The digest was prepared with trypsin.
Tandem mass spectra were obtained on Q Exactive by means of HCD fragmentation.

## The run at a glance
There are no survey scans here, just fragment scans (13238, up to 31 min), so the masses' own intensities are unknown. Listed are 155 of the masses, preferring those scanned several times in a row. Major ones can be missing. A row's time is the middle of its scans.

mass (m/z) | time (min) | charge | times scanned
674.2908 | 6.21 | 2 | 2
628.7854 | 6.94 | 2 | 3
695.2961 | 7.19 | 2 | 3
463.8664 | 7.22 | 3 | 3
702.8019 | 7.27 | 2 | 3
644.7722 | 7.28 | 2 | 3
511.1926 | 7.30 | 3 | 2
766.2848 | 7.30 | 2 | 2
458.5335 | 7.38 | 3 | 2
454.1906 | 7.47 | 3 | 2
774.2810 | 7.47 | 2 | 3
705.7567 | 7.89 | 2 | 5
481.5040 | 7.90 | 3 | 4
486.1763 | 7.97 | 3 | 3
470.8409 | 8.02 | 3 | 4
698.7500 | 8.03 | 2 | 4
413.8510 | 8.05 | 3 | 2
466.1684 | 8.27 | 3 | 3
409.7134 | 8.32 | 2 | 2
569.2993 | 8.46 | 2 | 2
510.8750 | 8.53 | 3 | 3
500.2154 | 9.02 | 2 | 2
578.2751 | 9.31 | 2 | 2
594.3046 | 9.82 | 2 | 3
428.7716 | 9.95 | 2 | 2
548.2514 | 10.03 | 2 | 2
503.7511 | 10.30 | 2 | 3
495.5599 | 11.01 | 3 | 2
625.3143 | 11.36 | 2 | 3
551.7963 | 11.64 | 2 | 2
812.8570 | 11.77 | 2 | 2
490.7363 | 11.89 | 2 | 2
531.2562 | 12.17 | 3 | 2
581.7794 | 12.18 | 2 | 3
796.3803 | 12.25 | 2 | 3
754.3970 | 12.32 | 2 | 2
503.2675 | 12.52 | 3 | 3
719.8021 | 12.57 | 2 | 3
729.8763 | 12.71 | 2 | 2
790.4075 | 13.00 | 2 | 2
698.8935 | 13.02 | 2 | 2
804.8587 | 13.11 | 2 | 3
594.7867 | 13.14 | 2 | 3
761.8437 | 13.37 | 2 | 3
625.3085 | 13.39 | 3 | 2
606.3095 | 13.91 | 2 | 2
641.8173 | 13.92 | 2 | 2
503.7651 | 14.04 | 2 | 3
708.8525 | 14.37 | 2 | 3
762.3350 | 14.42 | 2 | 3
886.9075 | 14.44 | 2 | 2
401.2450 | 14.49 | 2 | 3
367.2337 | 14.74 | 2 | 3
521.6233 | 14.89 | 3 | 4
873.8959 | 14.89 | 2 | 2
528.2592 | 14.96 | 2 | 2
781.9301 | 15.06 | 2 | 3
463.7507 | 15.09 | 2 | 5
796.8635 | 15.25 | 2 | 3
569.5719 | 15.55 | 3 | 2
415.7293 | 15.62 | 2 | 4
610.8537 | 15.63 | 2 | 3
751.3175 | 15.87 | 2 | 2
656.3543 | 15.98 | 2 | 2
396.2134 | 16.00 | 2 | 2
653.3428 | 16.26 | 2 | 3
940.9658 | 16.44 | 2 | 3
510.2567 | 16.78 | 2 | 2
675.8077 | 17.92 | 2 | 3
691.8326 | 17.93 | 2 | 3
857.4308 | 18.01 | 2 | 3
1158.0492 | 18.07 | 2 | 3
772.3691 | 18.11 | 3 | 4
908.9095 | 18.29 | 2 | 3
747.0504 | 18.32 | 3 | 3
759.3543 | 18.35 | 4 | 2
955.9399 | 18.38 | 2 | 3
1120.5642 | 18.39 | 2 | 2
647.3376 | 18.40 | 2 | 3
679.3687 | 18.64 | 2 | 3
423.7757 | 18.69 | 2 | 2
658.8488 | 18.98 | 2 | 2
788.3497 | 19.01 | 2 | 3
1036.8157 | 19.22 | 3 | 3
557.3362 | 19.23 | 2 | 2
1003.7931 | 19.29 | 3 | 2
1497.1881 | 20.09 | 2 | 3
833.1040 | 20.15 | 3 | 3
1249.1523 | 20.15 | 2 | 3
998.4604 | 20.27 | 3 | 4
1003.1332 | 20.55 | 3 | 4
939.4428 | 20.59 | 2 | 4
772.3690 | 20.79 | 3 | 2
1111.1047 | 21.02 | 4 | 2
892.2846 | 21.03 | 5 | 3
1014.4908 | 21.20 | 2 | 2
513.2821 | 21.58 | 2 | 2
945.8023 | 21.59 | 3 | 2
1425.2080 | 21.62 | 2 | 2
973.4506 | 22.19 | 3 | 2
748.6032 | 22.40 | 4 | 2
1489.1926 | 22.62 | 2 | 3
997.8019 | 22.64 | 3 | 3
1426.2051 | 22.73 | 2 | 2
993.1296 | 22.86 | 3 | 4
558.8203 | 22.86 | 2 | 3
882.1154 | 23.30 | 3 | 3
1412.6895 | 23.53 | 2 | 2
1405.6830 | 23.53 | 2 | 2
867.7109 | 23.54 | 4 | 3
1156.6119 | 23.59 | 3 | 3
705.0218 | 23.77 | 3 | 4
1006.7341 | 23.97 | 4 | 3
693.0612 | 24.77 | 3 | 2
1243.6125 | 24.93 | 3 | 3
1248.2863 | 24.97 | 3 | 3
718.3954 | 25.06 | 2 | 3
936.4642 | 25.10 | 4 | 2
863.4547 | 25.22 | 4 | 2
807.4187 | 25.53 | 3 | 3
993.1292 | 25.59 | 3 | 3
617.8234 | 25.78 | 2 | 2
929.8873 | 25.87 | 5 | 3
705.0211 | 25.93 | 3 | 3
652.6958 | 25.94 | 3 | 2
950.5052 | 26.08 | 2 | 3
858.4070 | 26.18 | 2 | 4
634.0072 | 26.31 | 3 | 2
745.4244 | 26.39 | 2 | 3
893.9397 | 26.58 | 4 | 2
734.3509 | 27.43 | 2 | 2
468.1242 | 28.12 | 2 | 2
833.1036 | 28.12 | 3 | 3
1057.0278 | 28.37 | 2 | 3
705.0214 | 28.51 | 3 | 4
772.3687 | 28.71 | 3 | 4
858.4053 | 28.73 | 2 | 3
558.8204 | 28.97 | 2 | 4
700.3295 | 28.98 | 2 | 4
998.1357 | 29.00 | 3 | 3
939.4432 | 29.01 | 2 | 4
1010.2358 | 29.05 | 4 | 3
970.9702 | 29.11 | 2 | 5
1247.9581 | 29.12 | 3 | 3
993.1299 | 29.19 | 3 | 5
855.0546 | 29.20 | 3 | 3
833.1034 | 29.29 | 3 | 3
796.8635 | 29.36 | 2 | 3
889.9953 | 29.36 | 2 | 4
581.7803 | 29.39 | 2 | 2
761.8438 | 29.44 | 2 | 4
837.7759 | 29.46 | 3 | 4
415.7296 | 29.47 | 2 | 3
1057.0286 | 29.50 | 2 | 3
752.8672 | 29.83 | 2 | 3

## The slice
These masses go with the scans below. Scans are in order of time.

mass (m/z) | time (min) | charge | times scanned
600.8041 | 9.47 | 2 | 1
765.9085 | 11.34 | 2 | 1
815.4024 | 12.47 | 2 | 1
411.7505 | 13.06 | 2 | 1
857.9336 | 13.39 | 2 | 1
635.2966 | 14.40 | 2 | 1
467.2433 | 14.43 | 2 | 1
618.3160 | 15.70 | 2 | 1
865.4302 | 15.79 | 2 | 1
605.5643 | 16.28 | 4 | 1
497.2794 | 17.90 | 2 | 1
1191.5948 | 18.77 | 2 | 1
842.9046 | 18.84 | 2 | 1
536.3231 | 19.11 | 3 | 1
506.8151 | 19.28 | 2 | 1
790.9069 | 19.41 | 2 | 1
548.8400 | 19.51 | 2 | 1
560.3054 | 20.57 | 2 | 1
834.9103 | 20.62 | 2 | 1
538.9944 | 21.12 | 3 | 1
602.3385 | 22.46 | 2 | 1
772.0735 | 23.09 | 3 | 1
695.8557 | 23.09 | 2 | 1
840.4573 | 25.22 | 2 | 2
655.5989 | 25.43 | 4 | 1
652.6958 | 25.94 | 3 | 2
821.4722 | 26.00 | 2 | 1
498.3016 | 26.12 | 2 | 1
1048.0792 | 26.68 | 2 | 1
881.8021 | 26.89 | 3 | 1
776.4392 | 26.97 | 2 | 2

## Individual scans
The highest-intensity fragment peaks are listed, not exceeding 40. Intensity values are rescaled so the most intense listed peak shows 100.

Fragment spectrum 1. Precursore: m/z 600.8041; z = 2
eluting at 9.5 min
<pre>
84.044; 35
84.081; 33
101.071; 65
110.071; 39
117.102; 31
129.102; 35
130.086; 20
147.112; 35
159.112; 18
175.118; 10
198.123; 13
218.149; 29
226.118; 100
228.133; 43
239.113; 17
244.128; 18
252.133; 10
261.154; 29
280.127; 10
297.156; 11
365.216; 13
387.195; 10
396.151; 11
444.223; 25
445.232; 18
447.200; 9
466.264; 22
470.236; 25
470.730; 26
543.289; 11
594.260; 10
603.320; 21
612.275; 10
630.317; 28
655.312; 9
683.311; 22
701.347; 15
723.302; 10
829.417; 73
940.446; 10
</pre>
Ion assignments:
- 147.112: y1
- 218.149: y2
- 365.216: y3
- 466.264: y4
- 603.320: y5
- 829.417: y7
- 244.128: b3
- 129.102: y1-18
- 130.086: y1-17
- 940.446: y8-17
- 470.236: y8-18^2+
- 470.730: y8-17^2+
- 226.118: b3-18
- 228.133: internal VQ
- 239.113: internal HT
- 612.275: internal PEHTF
- 683.311: internal PEHTFA
- 84.044: Imm-E-18
- 84.081: Imm-K-17
- 101.071: Imm-Q
- 110.071: Imm-H
Best match: GSVQPEHTFAK
Estimated confidence: very high, 99%

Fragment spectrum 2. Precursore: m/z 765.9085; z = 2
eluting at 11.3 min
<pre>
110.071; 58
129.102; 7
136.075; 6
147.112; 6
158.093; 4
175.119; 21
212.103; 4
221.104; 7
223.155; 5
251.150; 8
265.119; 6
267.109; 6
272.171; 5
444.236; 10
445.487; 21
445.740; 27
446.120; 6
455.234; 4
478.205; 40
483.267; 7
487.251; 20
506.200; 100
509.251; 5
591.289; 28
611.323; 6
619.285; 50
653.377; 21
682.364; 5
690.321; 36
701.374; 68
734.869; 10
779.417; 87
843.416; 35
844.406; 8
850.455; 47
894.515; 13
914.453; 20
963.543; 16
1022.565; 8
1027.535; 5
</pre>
Ion assignments: nothing assigned
Best match: unidentified

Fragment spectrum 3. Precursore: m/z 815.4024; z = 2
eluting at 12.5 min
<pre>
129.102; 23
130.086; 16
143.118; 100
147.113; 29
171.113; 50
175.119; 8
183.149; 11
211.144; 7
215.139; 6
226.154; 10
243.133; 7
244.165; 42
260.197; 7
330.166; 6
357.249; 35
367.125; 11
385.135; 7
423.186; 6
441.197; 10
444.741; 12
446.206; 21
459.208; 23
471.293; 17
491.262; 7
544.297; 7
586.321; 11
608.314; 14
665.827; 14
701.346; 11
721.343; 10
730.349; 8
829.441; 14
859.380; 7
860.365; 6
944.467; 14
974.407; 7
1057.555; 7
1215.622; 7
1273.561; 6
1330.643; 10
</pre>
Ion assignments:
- 147.113: y1
- 260.197: y2
- 357.249: y3
- 471.293: y4
- 586.321: y5
- 701.346: y6
- 829.441: y7
- 944.467: y8
- 1057.555: y9
- 1215.622: y11
- 608.314: y11^2+
- 1330.643: y12
- 665.827: y12^2+
- 730.349: y13^2+
- 171.113: b2
- 1273.561: b12
- 129.102: y1-18
- 130.086: y1-17
- 721.343: y13-18^2+
- 143.118: a2
- 183.149: internal PL-28
- 211.144: internal PL
- 215.139: internal TL
- 330.166: internal TLD
Best match: AVEN[+0.9840]GTLDKDDNPLK
Estimated confidence: very high, 99%

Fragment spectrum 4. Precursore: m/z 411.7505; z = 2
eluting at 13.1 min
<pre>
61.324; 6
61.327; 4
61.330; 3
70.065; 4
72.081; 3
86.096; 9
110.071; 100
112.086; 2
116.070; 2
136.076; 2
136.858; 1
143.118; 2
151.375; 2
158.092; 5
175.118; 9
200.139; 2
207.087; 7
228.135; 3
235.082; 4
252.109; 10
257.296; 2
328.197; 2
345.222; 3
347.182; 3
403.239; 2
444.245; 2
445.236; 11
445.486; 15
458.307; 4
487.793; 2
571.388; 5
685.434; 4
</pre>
Ion assignments:
- 175.118: y1
- 345.222: y3
- 458.307: y4
- 571.388: y5
- 685.434: y6
- 252.109: b2
- 158.092: y1-17
- 328.197: y3-17
- 235.082: b2-17
- 347.182: b3-18
- 403.239: p-17^2+
- 200.139: internal NL-28
- 228.135: internal NL
- 86.096: Imm-L/I
- 110.071: Imm-H
- 112.086: Imm-R-17
Best match: HNLLGIR
Estimated confidence: high, 95%

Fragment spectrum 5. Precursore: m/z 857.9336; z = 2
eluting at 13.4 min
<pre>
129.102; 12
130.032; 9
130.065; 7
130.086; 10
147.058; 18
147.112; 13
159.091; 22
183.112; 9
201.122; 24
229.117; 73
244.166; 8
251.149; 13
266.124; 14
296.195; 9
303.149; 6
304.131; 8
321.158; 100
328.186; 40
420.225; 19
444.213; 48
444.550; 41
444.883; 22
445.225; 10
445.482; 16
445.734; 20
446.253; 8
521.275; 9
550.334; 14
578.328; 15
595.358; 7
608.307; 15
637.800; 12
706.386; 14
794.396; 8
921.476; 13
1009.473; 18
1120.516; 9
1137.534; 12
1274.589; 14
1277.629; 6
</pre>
Ion assignments:
- 147.112: y1
- 321.158: y2
- 420.225: y3
- 521.275: y4
- 608.307: y5
- 1009.473: y8
- 1137.534: y9
- 1274.589: y10
- 637.800: y10^2+
- 229.117: b2
- 328.186: b3
- 578.328: b5
- 706.386: b6
- 921.476: b8
- 129.102: y1-18
- 130.086: y1-17
- 303.149: y2-18
- 304.131: y2-17
- 1120.516: y9-17
- 1277.629: b11-18
- 201.122: a2
- 550.334: a5
- 251.149: internal LH
- 266.124: internal HQ
- 159.091: Imm-W
Best match: VEVLHQSQWSTVC[+71.0371]K
Estimated confidence: high, 90%

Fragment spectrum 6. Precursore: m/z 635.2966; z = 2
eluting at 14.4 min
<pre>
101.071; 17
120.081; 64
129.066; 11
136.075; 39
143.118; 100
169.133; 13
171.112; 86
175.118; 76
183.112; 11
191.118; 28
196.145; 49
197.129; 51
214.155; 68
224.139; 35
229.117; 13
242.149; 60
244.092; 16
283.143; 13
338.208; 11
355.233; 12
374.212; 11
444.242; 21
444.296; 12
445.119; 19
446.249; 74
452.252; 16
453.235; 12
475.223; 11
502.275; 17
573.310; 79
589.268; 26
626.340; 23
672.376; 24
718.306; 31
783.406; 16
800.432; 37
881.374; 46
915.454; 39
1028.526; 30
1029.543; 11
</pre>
Ion assignments:
- 175.118: y1
- 475.223: y4
- 589.268: y5
- 718.306: y6
- 881.374: y7
- 171.112: b2
- 242.149: b3
- 224.139: b3-18
- 143.118: a2
- 214.155: a3
- 244.092: internal EN
- 120.081: Imm-F
- 136.075: Imm-Y
Best match: GLAFYENNADR
Estimated confidence: very high, 99%

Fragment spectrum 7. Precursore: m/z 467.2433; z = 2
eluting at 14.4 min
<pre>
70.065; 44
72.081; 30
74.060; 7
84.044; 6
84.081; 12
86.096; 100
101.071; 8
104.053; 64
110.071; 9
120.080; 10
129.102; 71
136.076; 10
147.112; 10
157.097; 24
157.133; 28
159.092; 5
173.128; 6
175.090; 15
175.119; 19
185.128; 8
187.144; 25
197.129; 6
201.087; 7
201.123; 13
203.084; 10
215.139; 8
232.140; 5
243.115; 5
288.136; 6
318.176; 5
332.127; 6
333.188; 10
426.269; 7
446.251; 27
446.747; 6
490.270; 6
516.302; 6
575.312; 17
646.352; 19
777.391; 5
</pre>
Ion assignments:
- 175.119: y1
- 232.140: y2
- 333.188: y3
- 575.312: y5
- 646.352: y6
- 777.391: y7
- 157.097: b2
- 288.136: b3
- 129.102: a2
- 175.090: internal MA-28
- 187.144: internal LT-28
- 197.129: internal LT-18
- 201.087: internal AE
- 203.084: internal MA
- 215.139: internal LT
- 332.127: internal MAE
- 72.081: Imm-V
- 74.060: Imm-T
- 84.044: Imm-E-18
- 86.096: Imm-L/I
- 104.053: Imm-M
Best match: GVMAELTGR
Estimated confidence: very high, 99%

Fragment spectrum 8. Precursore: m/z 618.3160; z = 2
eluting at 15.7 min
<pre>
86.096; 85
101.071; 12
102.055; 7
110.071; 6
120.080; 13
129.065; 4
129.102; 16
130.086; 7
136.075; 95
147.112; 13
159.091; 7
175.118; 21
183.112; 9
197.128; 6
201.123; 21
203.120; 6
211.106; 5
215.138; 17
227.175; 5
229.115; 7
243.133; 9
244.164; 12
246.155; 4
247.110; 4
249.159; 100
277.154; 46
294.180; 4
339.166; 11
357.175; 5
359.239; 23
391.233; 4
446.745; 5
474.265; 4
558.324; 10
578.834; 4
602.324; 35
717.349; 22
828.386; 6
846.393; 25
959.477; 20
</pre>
Ion assignments:
- 175.118: y1
- 246.155: y2
- 359.239: y3
- 474.265: y4
- 602.324: y6
- 717.349: y7
- 846.393: y8
- 959.477: y9
- 277.154: b2
- 828.386: y8-18
- 249.159: a2
- 101.071: internal GA-28
- 129.065: internal GA
- 215.138: internal IE-28
- 243.133: internal IE
- 357.175: internal GADI
- 86.096: Imm-L/I
- 102.055: Imm-E
- 136.075: Imm-Y
Best match: LYIEDGADIAR
Estimated confidence: very high, 99%

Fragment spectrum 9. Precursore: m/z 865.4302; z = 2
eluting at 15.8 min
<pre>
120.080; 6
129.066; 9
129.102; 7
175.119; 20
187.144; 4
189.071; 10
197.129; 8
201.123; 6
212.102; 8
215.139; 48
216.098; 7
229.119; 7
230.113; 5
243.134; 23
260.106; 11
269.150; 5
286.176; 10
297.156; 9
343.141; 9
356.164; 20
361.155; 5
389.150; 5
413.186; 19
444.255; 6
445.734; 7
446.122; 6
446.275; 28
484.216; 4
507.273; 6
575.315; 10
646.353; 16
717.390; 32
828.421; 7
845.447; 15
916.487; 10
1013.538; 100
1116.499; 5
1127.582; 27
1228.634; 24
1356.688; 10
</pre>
Ion assignments:
- 175.119: y1
- 446.275: y4
- 575.315: y5
- 646.353: y6
- 717.390: y7
- 845.447: y8
- 916.487: y9
- 1013.538: y10
- 507.273: y10^2+
- 1127.582: y11
- 1228.634: y12
- 1356.688: y14
- 243.134: b2
- 828.421: y8-17
- 356.164: b3-18
- 413.186: b4-18
- 215.139: a2
- 129.066: internal GA
- 189.071: internal MG
- 212.102: internal NP
- 216.098: internal TN
- 230.113: internal GAT
- 260.106: internal MGA
- 297.156: internal PAQ
- 361.155: internal MGAT
Best match: EIMGATNPAQAAEGTIR
Estimated confidence: very high, 99%

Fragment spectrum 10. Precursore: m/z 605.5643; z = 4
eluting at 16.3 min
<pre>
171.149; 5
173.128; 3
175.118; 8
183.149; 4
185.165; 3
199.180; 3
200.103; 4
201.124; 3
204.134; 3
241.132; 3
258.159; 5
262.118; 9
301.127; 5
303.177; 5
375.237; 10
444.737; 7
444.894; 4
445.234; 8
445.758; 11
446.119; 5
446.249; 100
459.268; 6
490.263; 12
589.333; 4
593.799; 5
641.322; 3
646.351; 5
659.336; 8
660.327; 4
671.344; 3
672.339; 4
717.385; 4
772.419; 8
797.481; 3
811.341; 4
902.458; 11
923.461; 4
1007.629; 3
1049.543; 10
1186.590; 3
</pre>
Ion assignments:
- 175.118: y1
- 375.237: y3
- 490.263: y4
- 589.333: y5
- 646.351: y6
- 717.385: y7
- 902.458: y9
- 1049.543: y10
- 1186.590: y11
- 593.799: y11^2+
- 659.336: b7
- 772.419: b8
- 641.322: b7-18
Best match: IKGDTGSLVAQYHFGQAGVDSLR
Estimated confidence: very high, 99%

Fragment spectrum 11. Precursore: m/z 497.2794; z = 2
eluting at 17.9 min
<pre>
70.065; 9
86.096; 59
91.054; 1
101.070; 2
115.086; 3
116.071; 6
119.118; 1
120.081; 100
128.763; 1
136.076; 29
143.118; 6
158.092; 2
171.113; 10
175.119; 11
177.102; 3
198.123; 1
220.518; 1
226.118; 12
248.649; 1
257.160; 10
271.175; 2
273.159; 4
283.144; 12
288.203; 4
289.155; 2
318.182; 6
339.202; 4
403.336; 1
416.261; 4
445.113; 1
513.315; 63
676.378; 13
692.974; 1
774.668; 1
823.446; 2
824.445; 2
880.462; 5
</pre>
Ion assignments:
- 175.119: y1
- 288.203: y2
- 416.261: y3
- 513.315: y4
- 257.160: y4^2+
- 676.378: y5
- 823.446: y6
- 880.462: y7
- 171.113: b2
- 318.182: b3
- 158.092: y1-17
- 271.175: y2-17
- 248.649: y4-17^2+
- 143.118: a2
- 198.123: internal PQ-28
- 226.118: internal PQ
- 339.202: internal PQI
- 70.065: Imm-P
- 86.096: Imm-L/I
- 101.070: Imm-Q
- 120.081: Imm-F
- 136.076: Imm-Y
Best match: LGFYPQIR
Estimated confidence: very high, 99%

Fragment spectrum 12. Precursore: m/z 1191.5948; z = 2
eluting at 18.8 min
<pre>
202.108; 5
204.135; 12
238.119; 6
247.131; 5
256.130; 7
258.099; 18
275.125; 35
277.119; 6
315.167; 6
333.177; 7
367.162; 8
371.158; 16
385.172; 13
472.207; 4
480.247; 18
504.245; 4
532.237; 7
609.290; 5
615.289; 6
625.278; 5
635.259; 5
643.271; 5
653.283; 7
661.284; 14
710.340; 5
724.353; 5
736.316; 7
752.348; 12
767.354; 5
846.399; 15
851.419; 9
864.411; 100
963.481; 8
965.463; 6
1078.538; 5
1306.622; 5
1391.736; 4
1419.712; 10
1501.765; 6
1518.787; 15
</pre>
Ion assignments:
- 204.135: y2
- 333.177: y3
- 480.247: y4
- 609.290: y5
- 710.340: y6
- 767.354: y7
- 864.411: y8
- 963.481: y9
- 275.125: b2
- 653.283: b5
- 752.348: b6
- 851.419: b7
- 965.463: b8
- 1078.538: b9
- 1306.622: b11
- 1419.712: b12
- 1518.787: b13
- 315.167: y3-18
- 846.399: y8-18
- 371.158: b3-18
- 472.207: b4-18
- 1501.765: b13-17
- 247.131: a2
- 724.353: a6
- 238.119: internal PGT-18
- 256.130: internal PGT
- 277.119: internal EF
- 385.172: internal PGTE
- 661.284: internal PGTEFE
Best match: HHNTYVVNLNNLVPGTEFEGK
Estimated confidence: very high, 99%

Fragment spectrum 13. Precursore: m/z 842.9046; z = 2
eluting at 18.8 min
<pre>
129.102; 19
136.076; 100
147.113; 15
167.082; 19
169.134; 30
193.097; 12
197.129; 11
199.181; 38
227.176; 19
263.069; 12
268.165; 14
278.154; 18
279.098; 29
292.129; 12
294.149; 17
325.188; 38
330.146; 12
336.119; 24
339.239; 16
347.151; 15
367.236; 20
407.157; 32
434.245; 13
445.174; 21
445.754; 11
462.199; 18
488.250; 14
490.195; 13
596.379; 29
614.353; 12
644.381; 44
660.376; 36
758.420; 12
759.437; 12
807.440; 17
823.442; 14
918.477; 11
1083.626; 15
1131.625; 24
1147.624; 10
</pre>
Ion assignments:
- 147.113: y1
- 278.154: y2
- 434.245: y4
- 644.381: y6
- 807.440: y7
- 1131.625: y10
- 292.129: b3
- 407.157: b4
- 129.102: y1-18
- 918.477: y8-17
- 490.195: b5-64
- 268.165: internal PLG
- 325.188: internal PVQ
- 336.119: internal GYD
- 367.236: internal PLGV
- 488.250: internal PVQY
- 136.076: Imm-Y
Best match: AGYDM[+15.9949]PVQYPLGVMK
Estimated confidence: very high, 98%

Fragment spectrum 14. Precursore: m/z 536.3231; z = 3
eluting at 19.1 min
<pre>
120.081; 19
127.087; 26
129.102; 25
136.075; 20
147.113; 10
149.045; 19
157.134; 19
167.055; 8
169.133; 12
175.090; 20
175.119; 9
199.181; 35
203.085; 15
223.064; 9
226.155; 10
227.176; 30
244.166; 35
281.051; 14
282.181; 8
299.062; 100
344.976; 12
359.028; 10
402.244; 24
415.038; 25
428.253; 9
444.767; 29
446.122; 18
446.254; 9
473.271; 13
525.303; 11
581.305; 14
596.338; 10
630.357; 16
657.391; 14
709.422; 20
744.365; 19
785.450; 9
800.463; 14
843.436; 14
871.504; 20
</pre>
Ion assignments:
- 147.113: y1
- 244.166: y2
- 473.271: y5
- 657.391: y7
- 785.450: y8
- 428.253: b4
- 525.303: b5
- 596.338: b6
- 709.422: b7
- 129.102: y1-18
- 226.155: y2-18
- 157.134: a2
Best match: AIKDPALLQALASAPK
Estimated confidence: very high, 99%

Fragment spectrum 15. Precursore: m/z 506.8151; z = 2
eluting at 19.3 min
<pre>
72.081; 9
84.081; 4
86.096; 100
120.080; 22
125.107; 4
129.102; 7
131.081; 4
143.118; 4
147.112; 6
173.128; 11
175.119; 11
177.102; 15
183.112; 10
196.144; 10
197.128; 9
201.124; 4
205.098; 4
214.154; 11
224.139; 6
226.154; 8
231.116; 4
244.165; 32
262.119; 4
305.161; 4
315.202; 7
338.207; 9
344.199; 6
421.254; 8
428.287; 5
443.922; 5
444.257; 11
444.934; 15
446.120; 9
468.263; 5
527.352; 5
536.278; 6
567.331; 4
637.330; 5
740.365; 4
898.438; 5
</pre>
Ion assignments:
- 147.112: y1
- 244.165: y2
- 315.202: y3
- 428.287: y4
- 527.352: y5
- 129.102: y1-18
- 226.154: y2-18
- 224.139: b2-18
- 338.207: b3-17
- 468.263: b4-18
- 567.331: b5-18
- 214.154: a2
- 231.116: internal MV
- 344.199: internal IMV
- 72.081: Imm-V
- 84.081: Imm-K-17
- 86.096: Imm-L/I
Best match: QLIMVIAPK
Estimated confidence: very high, 99%

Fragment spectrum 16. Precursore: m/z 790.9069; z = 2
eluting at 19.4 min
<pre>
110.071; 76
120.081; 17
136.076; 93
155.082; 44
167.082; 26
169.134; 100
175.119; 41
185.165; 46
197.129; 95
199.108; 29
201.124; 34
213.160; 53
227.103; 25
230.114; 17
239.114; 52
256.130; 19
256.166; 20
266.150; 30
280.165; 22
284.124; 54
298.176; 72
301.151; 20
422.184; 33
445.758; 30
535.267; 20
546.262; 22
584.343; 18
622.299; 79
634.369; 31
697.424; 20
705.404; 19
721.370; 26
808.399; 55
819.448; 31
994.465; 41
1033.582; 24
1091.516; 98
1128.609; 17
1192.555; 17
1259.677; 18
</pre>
Ion assignments:
- 175.119: y1
- 634.369: y6
- 705.404: y7
- 819.448: y8
- 1033.582: y10
- 1259.677: y12
- 120.081: Imm-F
- 136.076: Imm-Y
Best match: GTYPETLNAGIAAFR
Estimated confidence: high, 90%

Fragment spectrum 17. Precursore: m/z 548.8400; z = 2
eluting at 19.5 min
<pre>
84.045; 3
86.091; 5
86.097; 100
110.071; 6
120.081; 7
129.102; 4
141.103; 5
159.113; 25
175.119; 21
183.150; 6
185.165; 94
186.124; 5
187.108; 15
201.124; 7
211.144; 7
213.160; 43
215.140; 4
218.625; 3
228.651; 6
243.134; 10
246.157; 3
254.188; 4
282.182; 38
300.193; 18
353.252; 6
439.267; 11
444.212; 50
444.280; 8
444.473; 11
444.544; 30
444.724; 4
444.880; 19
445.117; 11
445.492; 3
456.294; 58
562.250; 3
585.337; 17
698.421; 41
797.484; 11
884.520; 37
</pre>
Ion assignments:
- 175.119: y1
- 246.157: y2
- 456.294: y4
- 585.337: y5
- 698.421: y6
- 797.484: y7
- 884.520: y8
- 213.160: b2
- 300.193: b3
- 439.267: y4-17
- 282.182: b3-18
- 185.165: a2
- 159.113: internal SV-28
- 183.150: internal PI-28
- 187.108: internal SV
- 201.124: internal LS
- 211.144: internal PI
- 215.140: internal LE-28
- 243.134: internal LE
- 84.045: Imm-E-18
- 86.097: Imm-L/I
Best match: VLSVLEPIAR
Estimated confidence: very high, 99%

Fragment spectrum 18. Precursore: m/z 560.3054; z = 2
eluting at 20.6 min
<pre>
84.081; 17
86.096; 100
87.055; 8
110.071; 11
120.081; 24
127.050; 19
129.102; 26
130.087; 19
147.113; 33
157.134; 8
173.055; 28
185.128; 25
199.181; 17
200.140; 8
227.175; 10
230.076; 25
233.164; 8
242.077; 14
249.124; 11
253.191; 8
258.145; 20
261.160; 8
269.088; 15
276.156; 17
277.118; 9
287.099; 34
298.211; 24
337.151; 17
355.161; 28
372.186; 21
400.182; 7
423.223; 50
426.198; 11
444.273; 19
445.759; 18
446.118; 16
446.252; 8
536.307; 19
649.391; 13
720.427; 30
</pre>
Ion assignments:
- 147.113: y1
- 276.156: y2
- 423.223: y3
- 536.307: y4
- 649.391: y5
- 720.427: y6
- 173.055: b2
- 287.099: b3
- 400.182: b4
- 129.102: y1-18
- 130.087: y1-17
- 258.145: y2-18
- 269.088: b3-18
- 372.186: a4
- 157.134: internal IA-28
- 185.128: internal IA
- 199.181: internal LI-28
- 227.175: internal LI
- 230.076: internal N[+0.9840]N
- 233.164: internal IF-28
- 249.124: internal FE-28
- 261.160: internal IF
- 277.118: internal FE
- 298.211: internal IAL
- 84.081: Imm-K-17
- 86.096: Imm-L/I
- 87.055: Imm-N
- 120.081: Imm-F
Best match: GN[+0.9840]NIALIFEK
Estimated confidence: high, 95%

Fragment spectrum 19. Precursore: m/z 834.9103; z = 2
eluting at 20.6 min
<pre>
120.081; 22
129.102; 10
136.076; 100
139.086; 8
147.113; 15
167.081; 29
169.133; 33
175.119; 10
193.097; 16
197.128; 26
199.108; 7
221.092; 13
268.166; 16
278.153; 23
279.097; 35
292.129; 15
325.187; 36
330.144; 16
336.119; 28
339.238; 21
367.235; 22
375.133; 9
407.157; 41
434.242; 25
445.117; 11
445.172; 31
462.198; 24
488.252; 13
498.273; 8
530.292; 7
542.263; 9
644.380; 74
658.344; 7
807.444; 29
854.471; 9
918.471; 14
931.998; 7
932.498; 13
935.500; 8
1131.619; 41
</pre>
Relative to scan 13, the neutral mass is about 15.99 Da lighter. Shared peaks include scan 13's b3, b4, y1, y2, y4, y6, y7 and y10.
Ion assignments:
- 147.113: y1
- 278.153: y2
- 434.242: y4
- 644.380: y6
- 807.444: y7
- 935.500: y8
- 1131.619: y10
- 292.129: b3
- 407.157: b4
- 129.102: y1-18
- 918.471: y8-17
- 169.133: internal PV-28
- 193.097: internal GY-28
- 197.128: internal PV
- 221.092: internal GY
- 268.166: internal PLG
- 279.097: internal YD
- 325.187: internal PVQ
- 336.119: internal GYD
- 367.235: internal PLGV
- 488.252: internal PVQY
- 498.273: internal PLGVM
- 136.076: Imm-Y
Best match: AGYDMPVQYPLGVMK
Estimated confidence: very high, 99%

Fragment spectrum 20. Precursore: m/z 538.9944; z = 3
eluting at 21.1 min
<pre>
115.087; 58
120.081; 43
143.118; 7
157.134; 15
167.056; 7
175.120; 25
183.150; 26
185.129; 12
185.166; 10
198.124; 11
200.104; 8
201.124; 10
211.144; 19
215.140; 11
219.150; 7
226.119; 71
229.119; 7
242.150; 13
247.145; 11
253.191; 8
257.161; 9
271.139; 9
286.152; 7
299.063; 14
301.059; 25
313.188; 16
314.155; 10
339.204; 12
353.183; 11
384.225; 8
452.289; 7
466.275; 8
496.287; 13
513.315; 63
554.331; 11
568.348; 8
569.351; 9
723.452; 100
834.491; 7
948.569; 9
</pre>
Ion assignments:
- 175.120: y1
- 513.315: y4
- 257.161: y4^2+
- 723.452: y6
- 948.569: y8
- 185.129: b2
- 313.188: b3
- 384.225: b4
- 554.331: b6
- 286.152: y2-17
- 496.287: y4-17
- 834.491: y7-17
- 466.275: y8-17^2+
- 157.134: a2
- 183.150: internal LP-28
- 198.124: internal PQ-28
- 200.104: internal AQ
- 211.144: internal LP
- 226.119: internal PQ
- 242.150: internal LQ
- 271.139: internal AQA
- 339.204: internal LPQ
- 452.289: internal LPLQ
Best match: LAQAIGLPQPLPLQR
Estimated confidence: very high, 99%

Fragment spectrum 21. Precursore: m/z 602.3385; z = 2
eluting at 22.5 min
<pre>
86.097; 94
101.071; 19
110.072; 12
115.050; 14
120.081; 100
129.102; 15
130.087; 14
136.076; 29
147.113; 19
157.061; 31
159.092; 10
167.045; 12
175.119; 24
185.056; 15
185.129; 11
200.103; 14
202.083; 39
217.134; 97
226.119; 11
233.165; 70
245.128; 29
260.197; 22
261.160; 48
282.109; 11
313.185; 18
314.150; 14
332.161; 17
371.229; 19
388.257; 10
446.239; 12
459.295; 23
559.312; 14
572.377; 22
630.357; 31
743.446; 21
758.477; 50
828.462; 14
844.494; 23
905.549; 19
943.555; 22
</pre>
Ion assignments:
- 147.113: y1
- 260.197: y2
- 388.257: y3
- 459.295: y4
- 572.377: y5
- 758.477: y7
- 905.549: y8
- 202.083: b2
- 129.102: y1-18
- 130.087: y1-17
- 371.229: y3-17
- 185.056: b2-17
- 282.109: b3-17
- 185.129: internal LA
- 200.103: internal AQ
- 217.134: internal PF-28
- 245.128: internal PF
- 313.185: internal LAQ
- 314.150: internal PFS-18
- 332.161: internal PFS
- 86.097: Imm-L/I
- 101.071: Imm-Q
- 120.081: Imm-F
Best match: SNPFSVLAQLK
Estimated confidence: very high, 99%

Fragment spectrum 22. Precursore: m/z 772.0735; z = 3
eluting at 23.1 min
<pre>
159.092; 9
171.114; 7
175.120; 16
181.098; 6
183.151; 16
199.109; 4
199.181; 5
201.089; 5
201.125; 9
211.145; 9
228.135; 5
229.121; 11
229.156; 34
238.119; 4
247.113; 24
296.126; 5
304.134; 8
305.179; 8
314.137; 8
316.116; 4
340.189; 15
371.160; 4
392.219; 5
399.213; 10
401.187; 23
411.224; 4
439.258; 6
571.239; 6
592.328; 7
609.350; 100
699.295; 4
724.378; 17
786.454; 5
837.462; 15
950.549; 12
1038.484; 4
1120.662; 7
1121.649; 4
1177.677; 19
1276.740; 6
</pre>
Ion assignments:
- 175.120: y1
- 399.213: y3
- 609.350: y5
- 305.179: y5^2+
- 724.378: y6
- 837.462: y7
- 950.549: y8
- 1120.662: y10
- 1177.677: y11
- 1276.740: y12
- 699.295: b8
- 1038.484: b11
- 592.328: y5-17
- 171.114: internal GL
- 181.098: internal PT-18
- 183.151: internal PI-28
- 199.109: internal PT
- 201.089: internal EA
- 201.125: internal IS
- 211.145: internal PI
- 228.135: internal GGL
- 229.121: internal EV
- 296.126: internal PTD-18
- 314.137: internal PTD
- 340.189: internal PIE
- 371.160: internal GPTD
- 411.224: internal EAPI
- 439.258: internal PIEV
- 571.239: internal PTDGEA
Best match: AGPTDGEAPIEVGGLLLDPISHR
Estimated confidence: high, 90%

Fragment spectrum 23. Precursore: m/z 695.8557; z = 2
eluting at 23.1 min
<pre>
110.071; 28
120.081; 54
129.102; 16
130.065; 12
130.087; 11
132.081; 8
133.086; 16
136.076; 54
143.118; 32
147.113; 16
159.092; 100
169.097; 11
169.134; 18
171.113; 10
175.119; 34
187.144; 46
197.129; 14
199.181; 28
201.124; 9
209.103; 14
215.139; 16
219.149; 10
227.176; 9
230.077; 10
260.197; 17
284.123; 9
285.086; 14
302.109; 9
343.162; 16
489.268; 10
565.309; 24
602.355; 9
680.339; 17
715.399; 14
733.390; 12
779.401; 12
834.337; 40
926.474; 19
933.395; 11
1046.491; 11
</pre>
Ion assignments:
- 147.113: y1
- 260.197: y2
- 489.268: y4
- 602.355: y5
- 733.390: y6
- 171.113: b2
- 129.102: y1-18
- 130.087: y1-17
- 143.118: a2
- 343.162: internal IND
- 159.092: Imm-W
Best match: GLWDSVMINDLK
Estimated confidence: very high, 99%
Probable second peptide in the scan: FRDEGNDVLLFVDNIYR, 3+, precursor 695.68. Ions: y1 175.119, y4 565.309, y5 680.339, y6 779.401, b7 834.337, y7 926.474, b9 1046.491

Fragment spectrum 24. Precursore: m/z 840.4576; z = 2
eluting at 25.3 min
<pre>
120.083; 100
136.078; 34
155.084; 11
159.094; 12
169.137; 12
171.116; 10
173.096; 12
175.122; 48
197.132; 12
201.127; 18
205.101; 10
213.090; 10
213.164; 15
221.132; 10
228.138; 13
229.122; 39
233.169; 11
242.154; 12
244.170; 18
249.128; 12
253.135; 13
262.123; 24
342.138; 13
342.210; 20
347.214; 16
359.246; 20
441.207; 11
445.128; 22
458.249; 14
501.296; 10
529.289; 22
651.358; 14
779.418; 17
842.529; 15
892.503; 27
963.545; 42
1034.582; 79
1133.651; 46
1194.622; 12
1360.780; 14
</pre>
Ion assignments:
- 175.122: y1
- 359.246: y3
- 651.358: y5
- 779.418: y6
- 892.503: y7
- 963.545: y8
- 1034.582: y9
- 1133.651: y10
- 1360.780: y13
- 173.096: b2
- 155.084: b2-18
- 529.289: b6-18
- 171.116: internal GL
- 205.101: internal FG
- 213.164: internal LV
- 221.132: internal TF-28
- 228.138: internal GGL
- 242.154: internal LQ
- 249.128: internal TF
- 262.123: internal FGG
- 120.083: Imm-F
- 136.078: Imm-Y
Best match: ATFGGLVAALQYEALR
Estimated confidence: very high, 99%

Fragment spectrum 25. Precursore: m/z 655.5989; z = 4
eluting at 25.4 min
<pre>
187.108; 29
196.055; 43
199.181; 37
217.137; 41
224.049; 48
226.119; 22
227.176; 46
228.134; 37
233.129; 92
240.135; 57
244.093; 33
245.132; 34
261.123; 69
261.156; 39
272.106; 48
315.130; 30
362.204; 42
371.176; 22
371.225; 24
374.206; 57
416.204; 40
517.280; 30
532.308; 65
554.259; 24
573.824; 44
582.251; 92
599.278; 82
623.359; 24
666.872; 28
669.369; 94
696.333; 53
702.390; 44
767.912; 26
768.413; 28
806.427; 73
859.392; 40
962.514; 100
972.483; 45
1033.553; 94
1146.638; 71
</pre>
Ion assignments:
- 261.156: y2
- 362.204: y3
- 532.308: y5
- 669.369: y6
- 806.427: y7
- 962.514: y9
- 1033.553: y10
- 517.280: y10^2+
- 1146.638: y11
- 573.824: y11^2+
- 623.359: y12^2+
- 666.872: y13^2+
- 702.390: y14^2+
- 767.912: y15^2+
- 228.134: b3
- 599.278: b7
- 696.333: b8
- 859.392: b9
- 972.483: b10
- 582.251: b7-17
- 187.108: internal SV
- 199.181: internal LL-28
- 217.137: internal LM-28
- 227.176: internal LL
- 233.129: internal PY-28
- 244.093: internal GAD
- 245.132: internal LM
- 261.123: internal PY
- 315.130: internal AGAD
- 374.206: internal PYL
- 768.413: y15^2+ M+1
Best match: VAGADANPYLLMASVLAGVHHGLTNK
Estimated confidence: very high, 99%

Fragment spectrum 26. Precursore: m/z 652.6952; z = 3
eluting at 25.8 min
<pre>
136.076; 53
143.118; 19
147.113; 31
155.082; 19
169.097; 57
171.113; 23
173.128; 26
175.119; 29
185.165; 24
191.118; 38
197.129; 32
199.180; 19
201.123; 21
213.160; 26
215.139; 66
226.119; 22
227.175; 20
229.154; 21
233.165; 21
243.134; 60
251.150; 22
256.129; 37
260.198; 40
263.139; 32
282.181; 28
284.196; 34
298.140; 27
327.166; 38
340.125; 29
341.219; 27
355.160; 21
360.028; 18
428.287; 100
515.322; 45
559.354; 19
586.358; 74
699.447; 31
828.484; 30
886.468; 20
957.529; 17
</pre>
Ion assignments:
- 147.113: y1
- 260.198: y2
- 428.287: y4
- 515.322: y5
- 586.358: y6
- 699.447: y7
- 828.484: y8
- 957.529: y9
- 886.468: b9
- 341.219: y7-18^2+
- 191.118: a2
- 226.119: internal GPA
- 256.129: internal ASP
- 282.181: internal PAI
- 298.140: internal PAE
- 327.166: internal ASPA
- 355.160: internal GPAE
Best match: AFGPAETLVLEEIASPAIK
Estimated confidence: very high, 99%

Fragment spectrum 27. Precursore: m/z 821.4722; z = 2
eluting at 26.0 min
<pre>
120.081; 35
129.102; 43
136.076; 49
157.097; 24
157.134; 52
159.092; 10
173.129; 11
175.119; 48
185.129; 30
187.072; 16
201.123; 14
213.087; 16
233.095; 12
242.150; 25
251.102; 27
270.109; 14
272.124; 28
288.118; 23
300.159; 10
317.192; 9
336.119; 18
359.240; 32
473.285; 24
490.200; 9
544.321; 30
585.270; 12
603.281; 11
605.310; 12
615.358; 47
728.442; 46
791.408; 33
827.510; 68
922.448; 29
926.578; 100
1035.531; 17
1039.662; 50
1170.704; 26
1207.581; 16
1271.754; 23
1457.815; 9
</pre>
Ion assignments:
- 175.119: y1
- 317.192: y3
- 473.285: y5
- 544.321: y6
- 615.358: y7
- 728.442: y8
- 827.510: y9
- 926.578: y10
- 1039.662: y11
- 1170.704: y12
- 1271.754: y13
- 1457.815: y15
- 185.129: b2
- 242.150: b3
- 603.281: b6
- 585.270: b6-18
- 157.134: a2
- 129.102: internal GV-28
- 157.097: internal GV
- 187.072: internal GE
- 233.095: internal TM
- 270.109: internal GET-18
- 288.118: internal GET
Best match: AIGETMIVVLAAGVAAR
Estimated confidence: very high, 99%

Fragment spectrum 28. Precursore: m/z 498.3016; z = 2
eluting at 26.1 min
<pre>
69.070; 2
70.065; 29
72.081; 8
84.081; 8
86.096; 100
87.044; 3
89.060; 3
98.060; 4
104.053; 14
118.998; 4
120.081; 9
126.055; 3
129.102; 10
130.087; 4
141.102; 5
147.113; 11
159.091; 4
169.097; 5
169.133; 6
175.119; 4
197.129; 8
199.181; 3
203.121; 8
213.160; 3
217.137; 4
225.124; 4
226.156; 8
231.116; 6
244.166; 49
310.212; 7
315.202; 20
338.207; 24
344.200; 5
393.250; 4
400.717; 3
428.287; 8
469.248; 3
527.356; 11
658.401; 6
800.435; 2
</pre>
Compared with scan 15, the neutral mass is about 17.03 Da lighter. Shared peaks include that scan's y1, y2, y3, y4 and y5.
Ion assignments:
- 147.113: y1
- 244.166: y2
- 315.202: y3
- 428.287: y4
- 527.356: y5
- 658.401: y6
- 225.124: b2
- 338.207: b3
- 469.248: b4
- 129.102: y1-18
- 130.087: y1-17
- 226.156: y2-18
- 197.129: a2
- 310.212: a3
- 141.102: internal AP-28
- 169.097: internal AP
- 203.121: internal MV-28
- 213.160: internal VI
- 231.116: internal MV
- 344.200: internal IMV
- 70.065: Imm-P
- 72.081: Imm-V
- 84.081: Imm-K-17
- 86.096: Imm-L/I
- 104.053: Imm-M
Best match: [-17.0265]-QLIMVIAPK
Estimated confidence: very high, 99%

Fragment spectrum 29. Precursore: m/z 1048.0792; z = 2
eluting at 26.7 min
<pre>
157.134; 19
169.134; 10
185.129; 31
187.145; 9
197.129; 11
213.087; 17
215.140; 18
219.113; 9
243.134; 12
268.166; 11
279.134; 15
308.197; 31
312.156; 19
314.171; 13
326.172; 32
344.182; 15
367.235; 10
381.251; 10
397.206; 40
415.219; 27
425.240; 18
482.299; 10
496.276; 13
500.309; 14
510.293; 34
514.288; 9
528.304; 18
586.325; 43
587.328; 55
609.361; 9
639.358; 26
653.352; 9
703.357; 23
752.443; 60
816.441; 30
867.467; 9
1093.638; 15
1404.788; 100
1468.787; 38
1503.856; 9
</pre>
Ion assignments:
- 703.357: y6
- 816.441: y7
- 1468.787: y13
- 185.129: b2
- 314.171: b3
- 415.219: b4
- 528.304: b5
- 639.358: y6-64
- 752.443: y7-64
- 867.467: y8-64
- 1093.638: y10-64
- 1404.788: y13-64
- 1503.856: y14-64
- 397.206: b4-18
- 510.293: b5-18
- 609.361: b6-18
- 157.134: a2
- 500.309: a5
- 312.156: internal PVD
- 326.172: internal DLP
- 344.182: internal LET
- 367.235: internal LPVG
- 425.240: internal PVDI
- 653.352: internal PVDIID
Best match: ALETLVPVDIIDLPVGM[+15.9949]QR
Estimated confidence: high, 90%

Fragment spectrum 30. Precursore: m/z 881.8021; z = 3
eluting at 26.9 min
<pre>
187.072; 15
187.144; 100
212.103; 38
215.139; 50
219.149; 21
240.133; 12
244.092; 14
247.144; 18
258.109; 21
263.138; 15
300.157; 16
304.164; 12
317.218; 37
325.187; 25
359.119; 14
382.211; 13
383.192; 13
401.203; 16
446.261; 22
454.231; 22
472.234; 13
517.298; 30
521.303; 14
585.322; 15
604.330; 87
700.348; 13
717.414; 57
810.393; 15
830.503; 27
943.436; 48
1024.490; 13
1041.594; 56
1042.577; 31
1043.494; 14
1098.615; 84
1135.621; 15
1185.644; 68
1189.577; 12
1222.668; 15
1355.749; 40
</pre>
Ion assignments:
- 317.218: y3
- 446.261: y4
- 517.298: y5
- 604.330: y6
- 717.414: y7
- 830.503: y8
- 1041.594: y10
- 521.303: y10^2+
- 1098.615: y11
- 1185.644: y12
- 1355.749: y14
- 215.139: b2
- 401.203: b4
- 585.322: b6
- 700.348: b7
- 943.436: b10
- 1189.577: b12
- 383.192: b4-18
- 454.231: b5-18
- 810.393: b9-18
- 1024.490: b11-18
- 187.144: a2
- 187.072: internal AD
- 212.103: internal PN
- 219.149: internal VF-28
- 244.092: internal N[+0.9840]GA
- 247.144: internal VF
- 258.109: internal ADA
- 300.157: internal LAD
- 304.164: internal FVG
- 325.187: internal PNL
- 359.119: internal N[+0.9840]GAD
- 382.211: internal GPNL
Best match: TLADALN[+0.9840]GADVFVGLSGPNLLSAEGLK
Estimated confidence: very high, 98%

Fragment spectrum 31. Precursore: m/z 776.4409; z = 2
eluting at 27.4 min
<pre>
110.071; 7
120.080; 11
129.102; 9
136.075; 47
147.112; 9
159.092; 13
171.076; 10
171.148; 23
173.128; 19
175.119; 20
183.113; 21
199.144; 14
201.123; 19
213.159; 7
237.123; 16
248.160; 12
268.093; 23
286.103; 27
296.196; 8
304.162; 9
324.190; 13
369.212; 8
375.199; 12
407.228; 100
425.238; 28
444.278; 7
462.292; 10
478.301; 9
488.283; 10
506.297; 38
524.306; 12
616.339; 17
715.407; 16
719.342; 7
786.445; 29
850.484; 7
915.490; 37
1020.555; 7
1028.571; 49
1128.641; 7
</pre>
Ion assignments:
- 175.119: y1
- 304.162: y2
- 375.199: y3
- 488.283: y4
- 616.339: y5
- 715.407: y6
- 786.445: y7
- 915.490: y8
- 1028.571: y9
- 324.190: b3
- 425.238: b4
- 524.306: b5
- 407.228: b4-18
- 506.297: b5-18
- 296.196: a3
- 173.128: internal VT-28
- 183.113: internal VT-18
- 201.123: internal VT
- 213.159: internal LV
Best match: [-17.0265]-QLVTVLEAVQLAER
Estimated confidence: very high, 99%

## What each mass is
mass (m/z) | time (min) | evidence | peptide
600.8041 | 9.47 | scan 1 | GSVQPEHTFAK
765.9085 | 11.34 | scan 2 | no label
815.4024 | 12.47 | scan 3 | AVEN[+0.9840]GTLDKDDNPLK
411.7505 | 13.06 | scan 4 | HNLLGIR
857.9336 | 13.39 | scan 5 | VEVLHQSQWSTVC[+71.0371]K
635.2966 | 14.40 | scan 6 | GLAFYENNADR
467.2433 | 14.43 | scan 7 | GVMAELTGR
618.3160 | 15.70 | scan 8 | LYIEDGADIAR
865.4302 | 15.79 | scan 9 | EIMGATNPAQAAEGTIR
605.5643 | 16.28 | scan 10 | IKGDTGSLVAQYHFGQAGVDSLR
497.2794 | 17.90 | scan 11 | LGFYPQIR
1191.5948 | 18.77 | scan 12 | HHNTYVVNLNNLVPGTEFEGK
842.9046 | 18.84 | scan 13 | AGYDM[+15.9949]PVQYPLGVMK
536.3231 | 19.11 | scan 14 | AIKDPALLQALASAPK
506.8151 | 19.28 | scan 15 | QLIMVIAPK
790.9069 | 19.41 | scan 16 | GTYPETLNAGIAAFR
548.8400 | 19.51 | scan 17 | VLSVLEPIAR
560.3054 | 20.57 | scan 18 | GN[+0.9840]NIALIFEK
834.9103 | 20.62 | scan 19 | AGYDMPVQYPLGVMK
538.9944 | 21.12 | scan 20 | LAQAIGLPQPLPLQR
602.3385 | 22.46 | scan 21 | SNPFSVLAQLK
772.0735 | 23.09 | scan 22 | AGPTDGEAPIEVGGLLLDPISHR
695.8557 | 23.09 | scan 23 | GLWDSVMINDLK
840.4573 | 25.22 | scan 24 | ATFGGLVAALQYEALR
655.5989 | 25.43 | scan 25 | VAGADANPYLLMASVLAGVHHGLTNK
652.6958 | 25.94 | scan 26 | AFGPAETLVLEEIASPAIK
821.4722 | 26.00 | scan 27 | AIGETMIVVLAAGVAAR
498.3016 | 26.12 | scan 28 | [-17.0265]-QLIMVIAPK
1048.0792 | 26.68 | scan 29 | ALETLVPVDIIDLPVGM[+15.9949]QR
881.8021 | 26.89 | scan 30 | TLADALN[+0.9840]GADVFVGLSGPNLLSAEGLK
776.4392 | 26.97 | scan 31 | [-17.0265]-QLVTVLEAVQLAER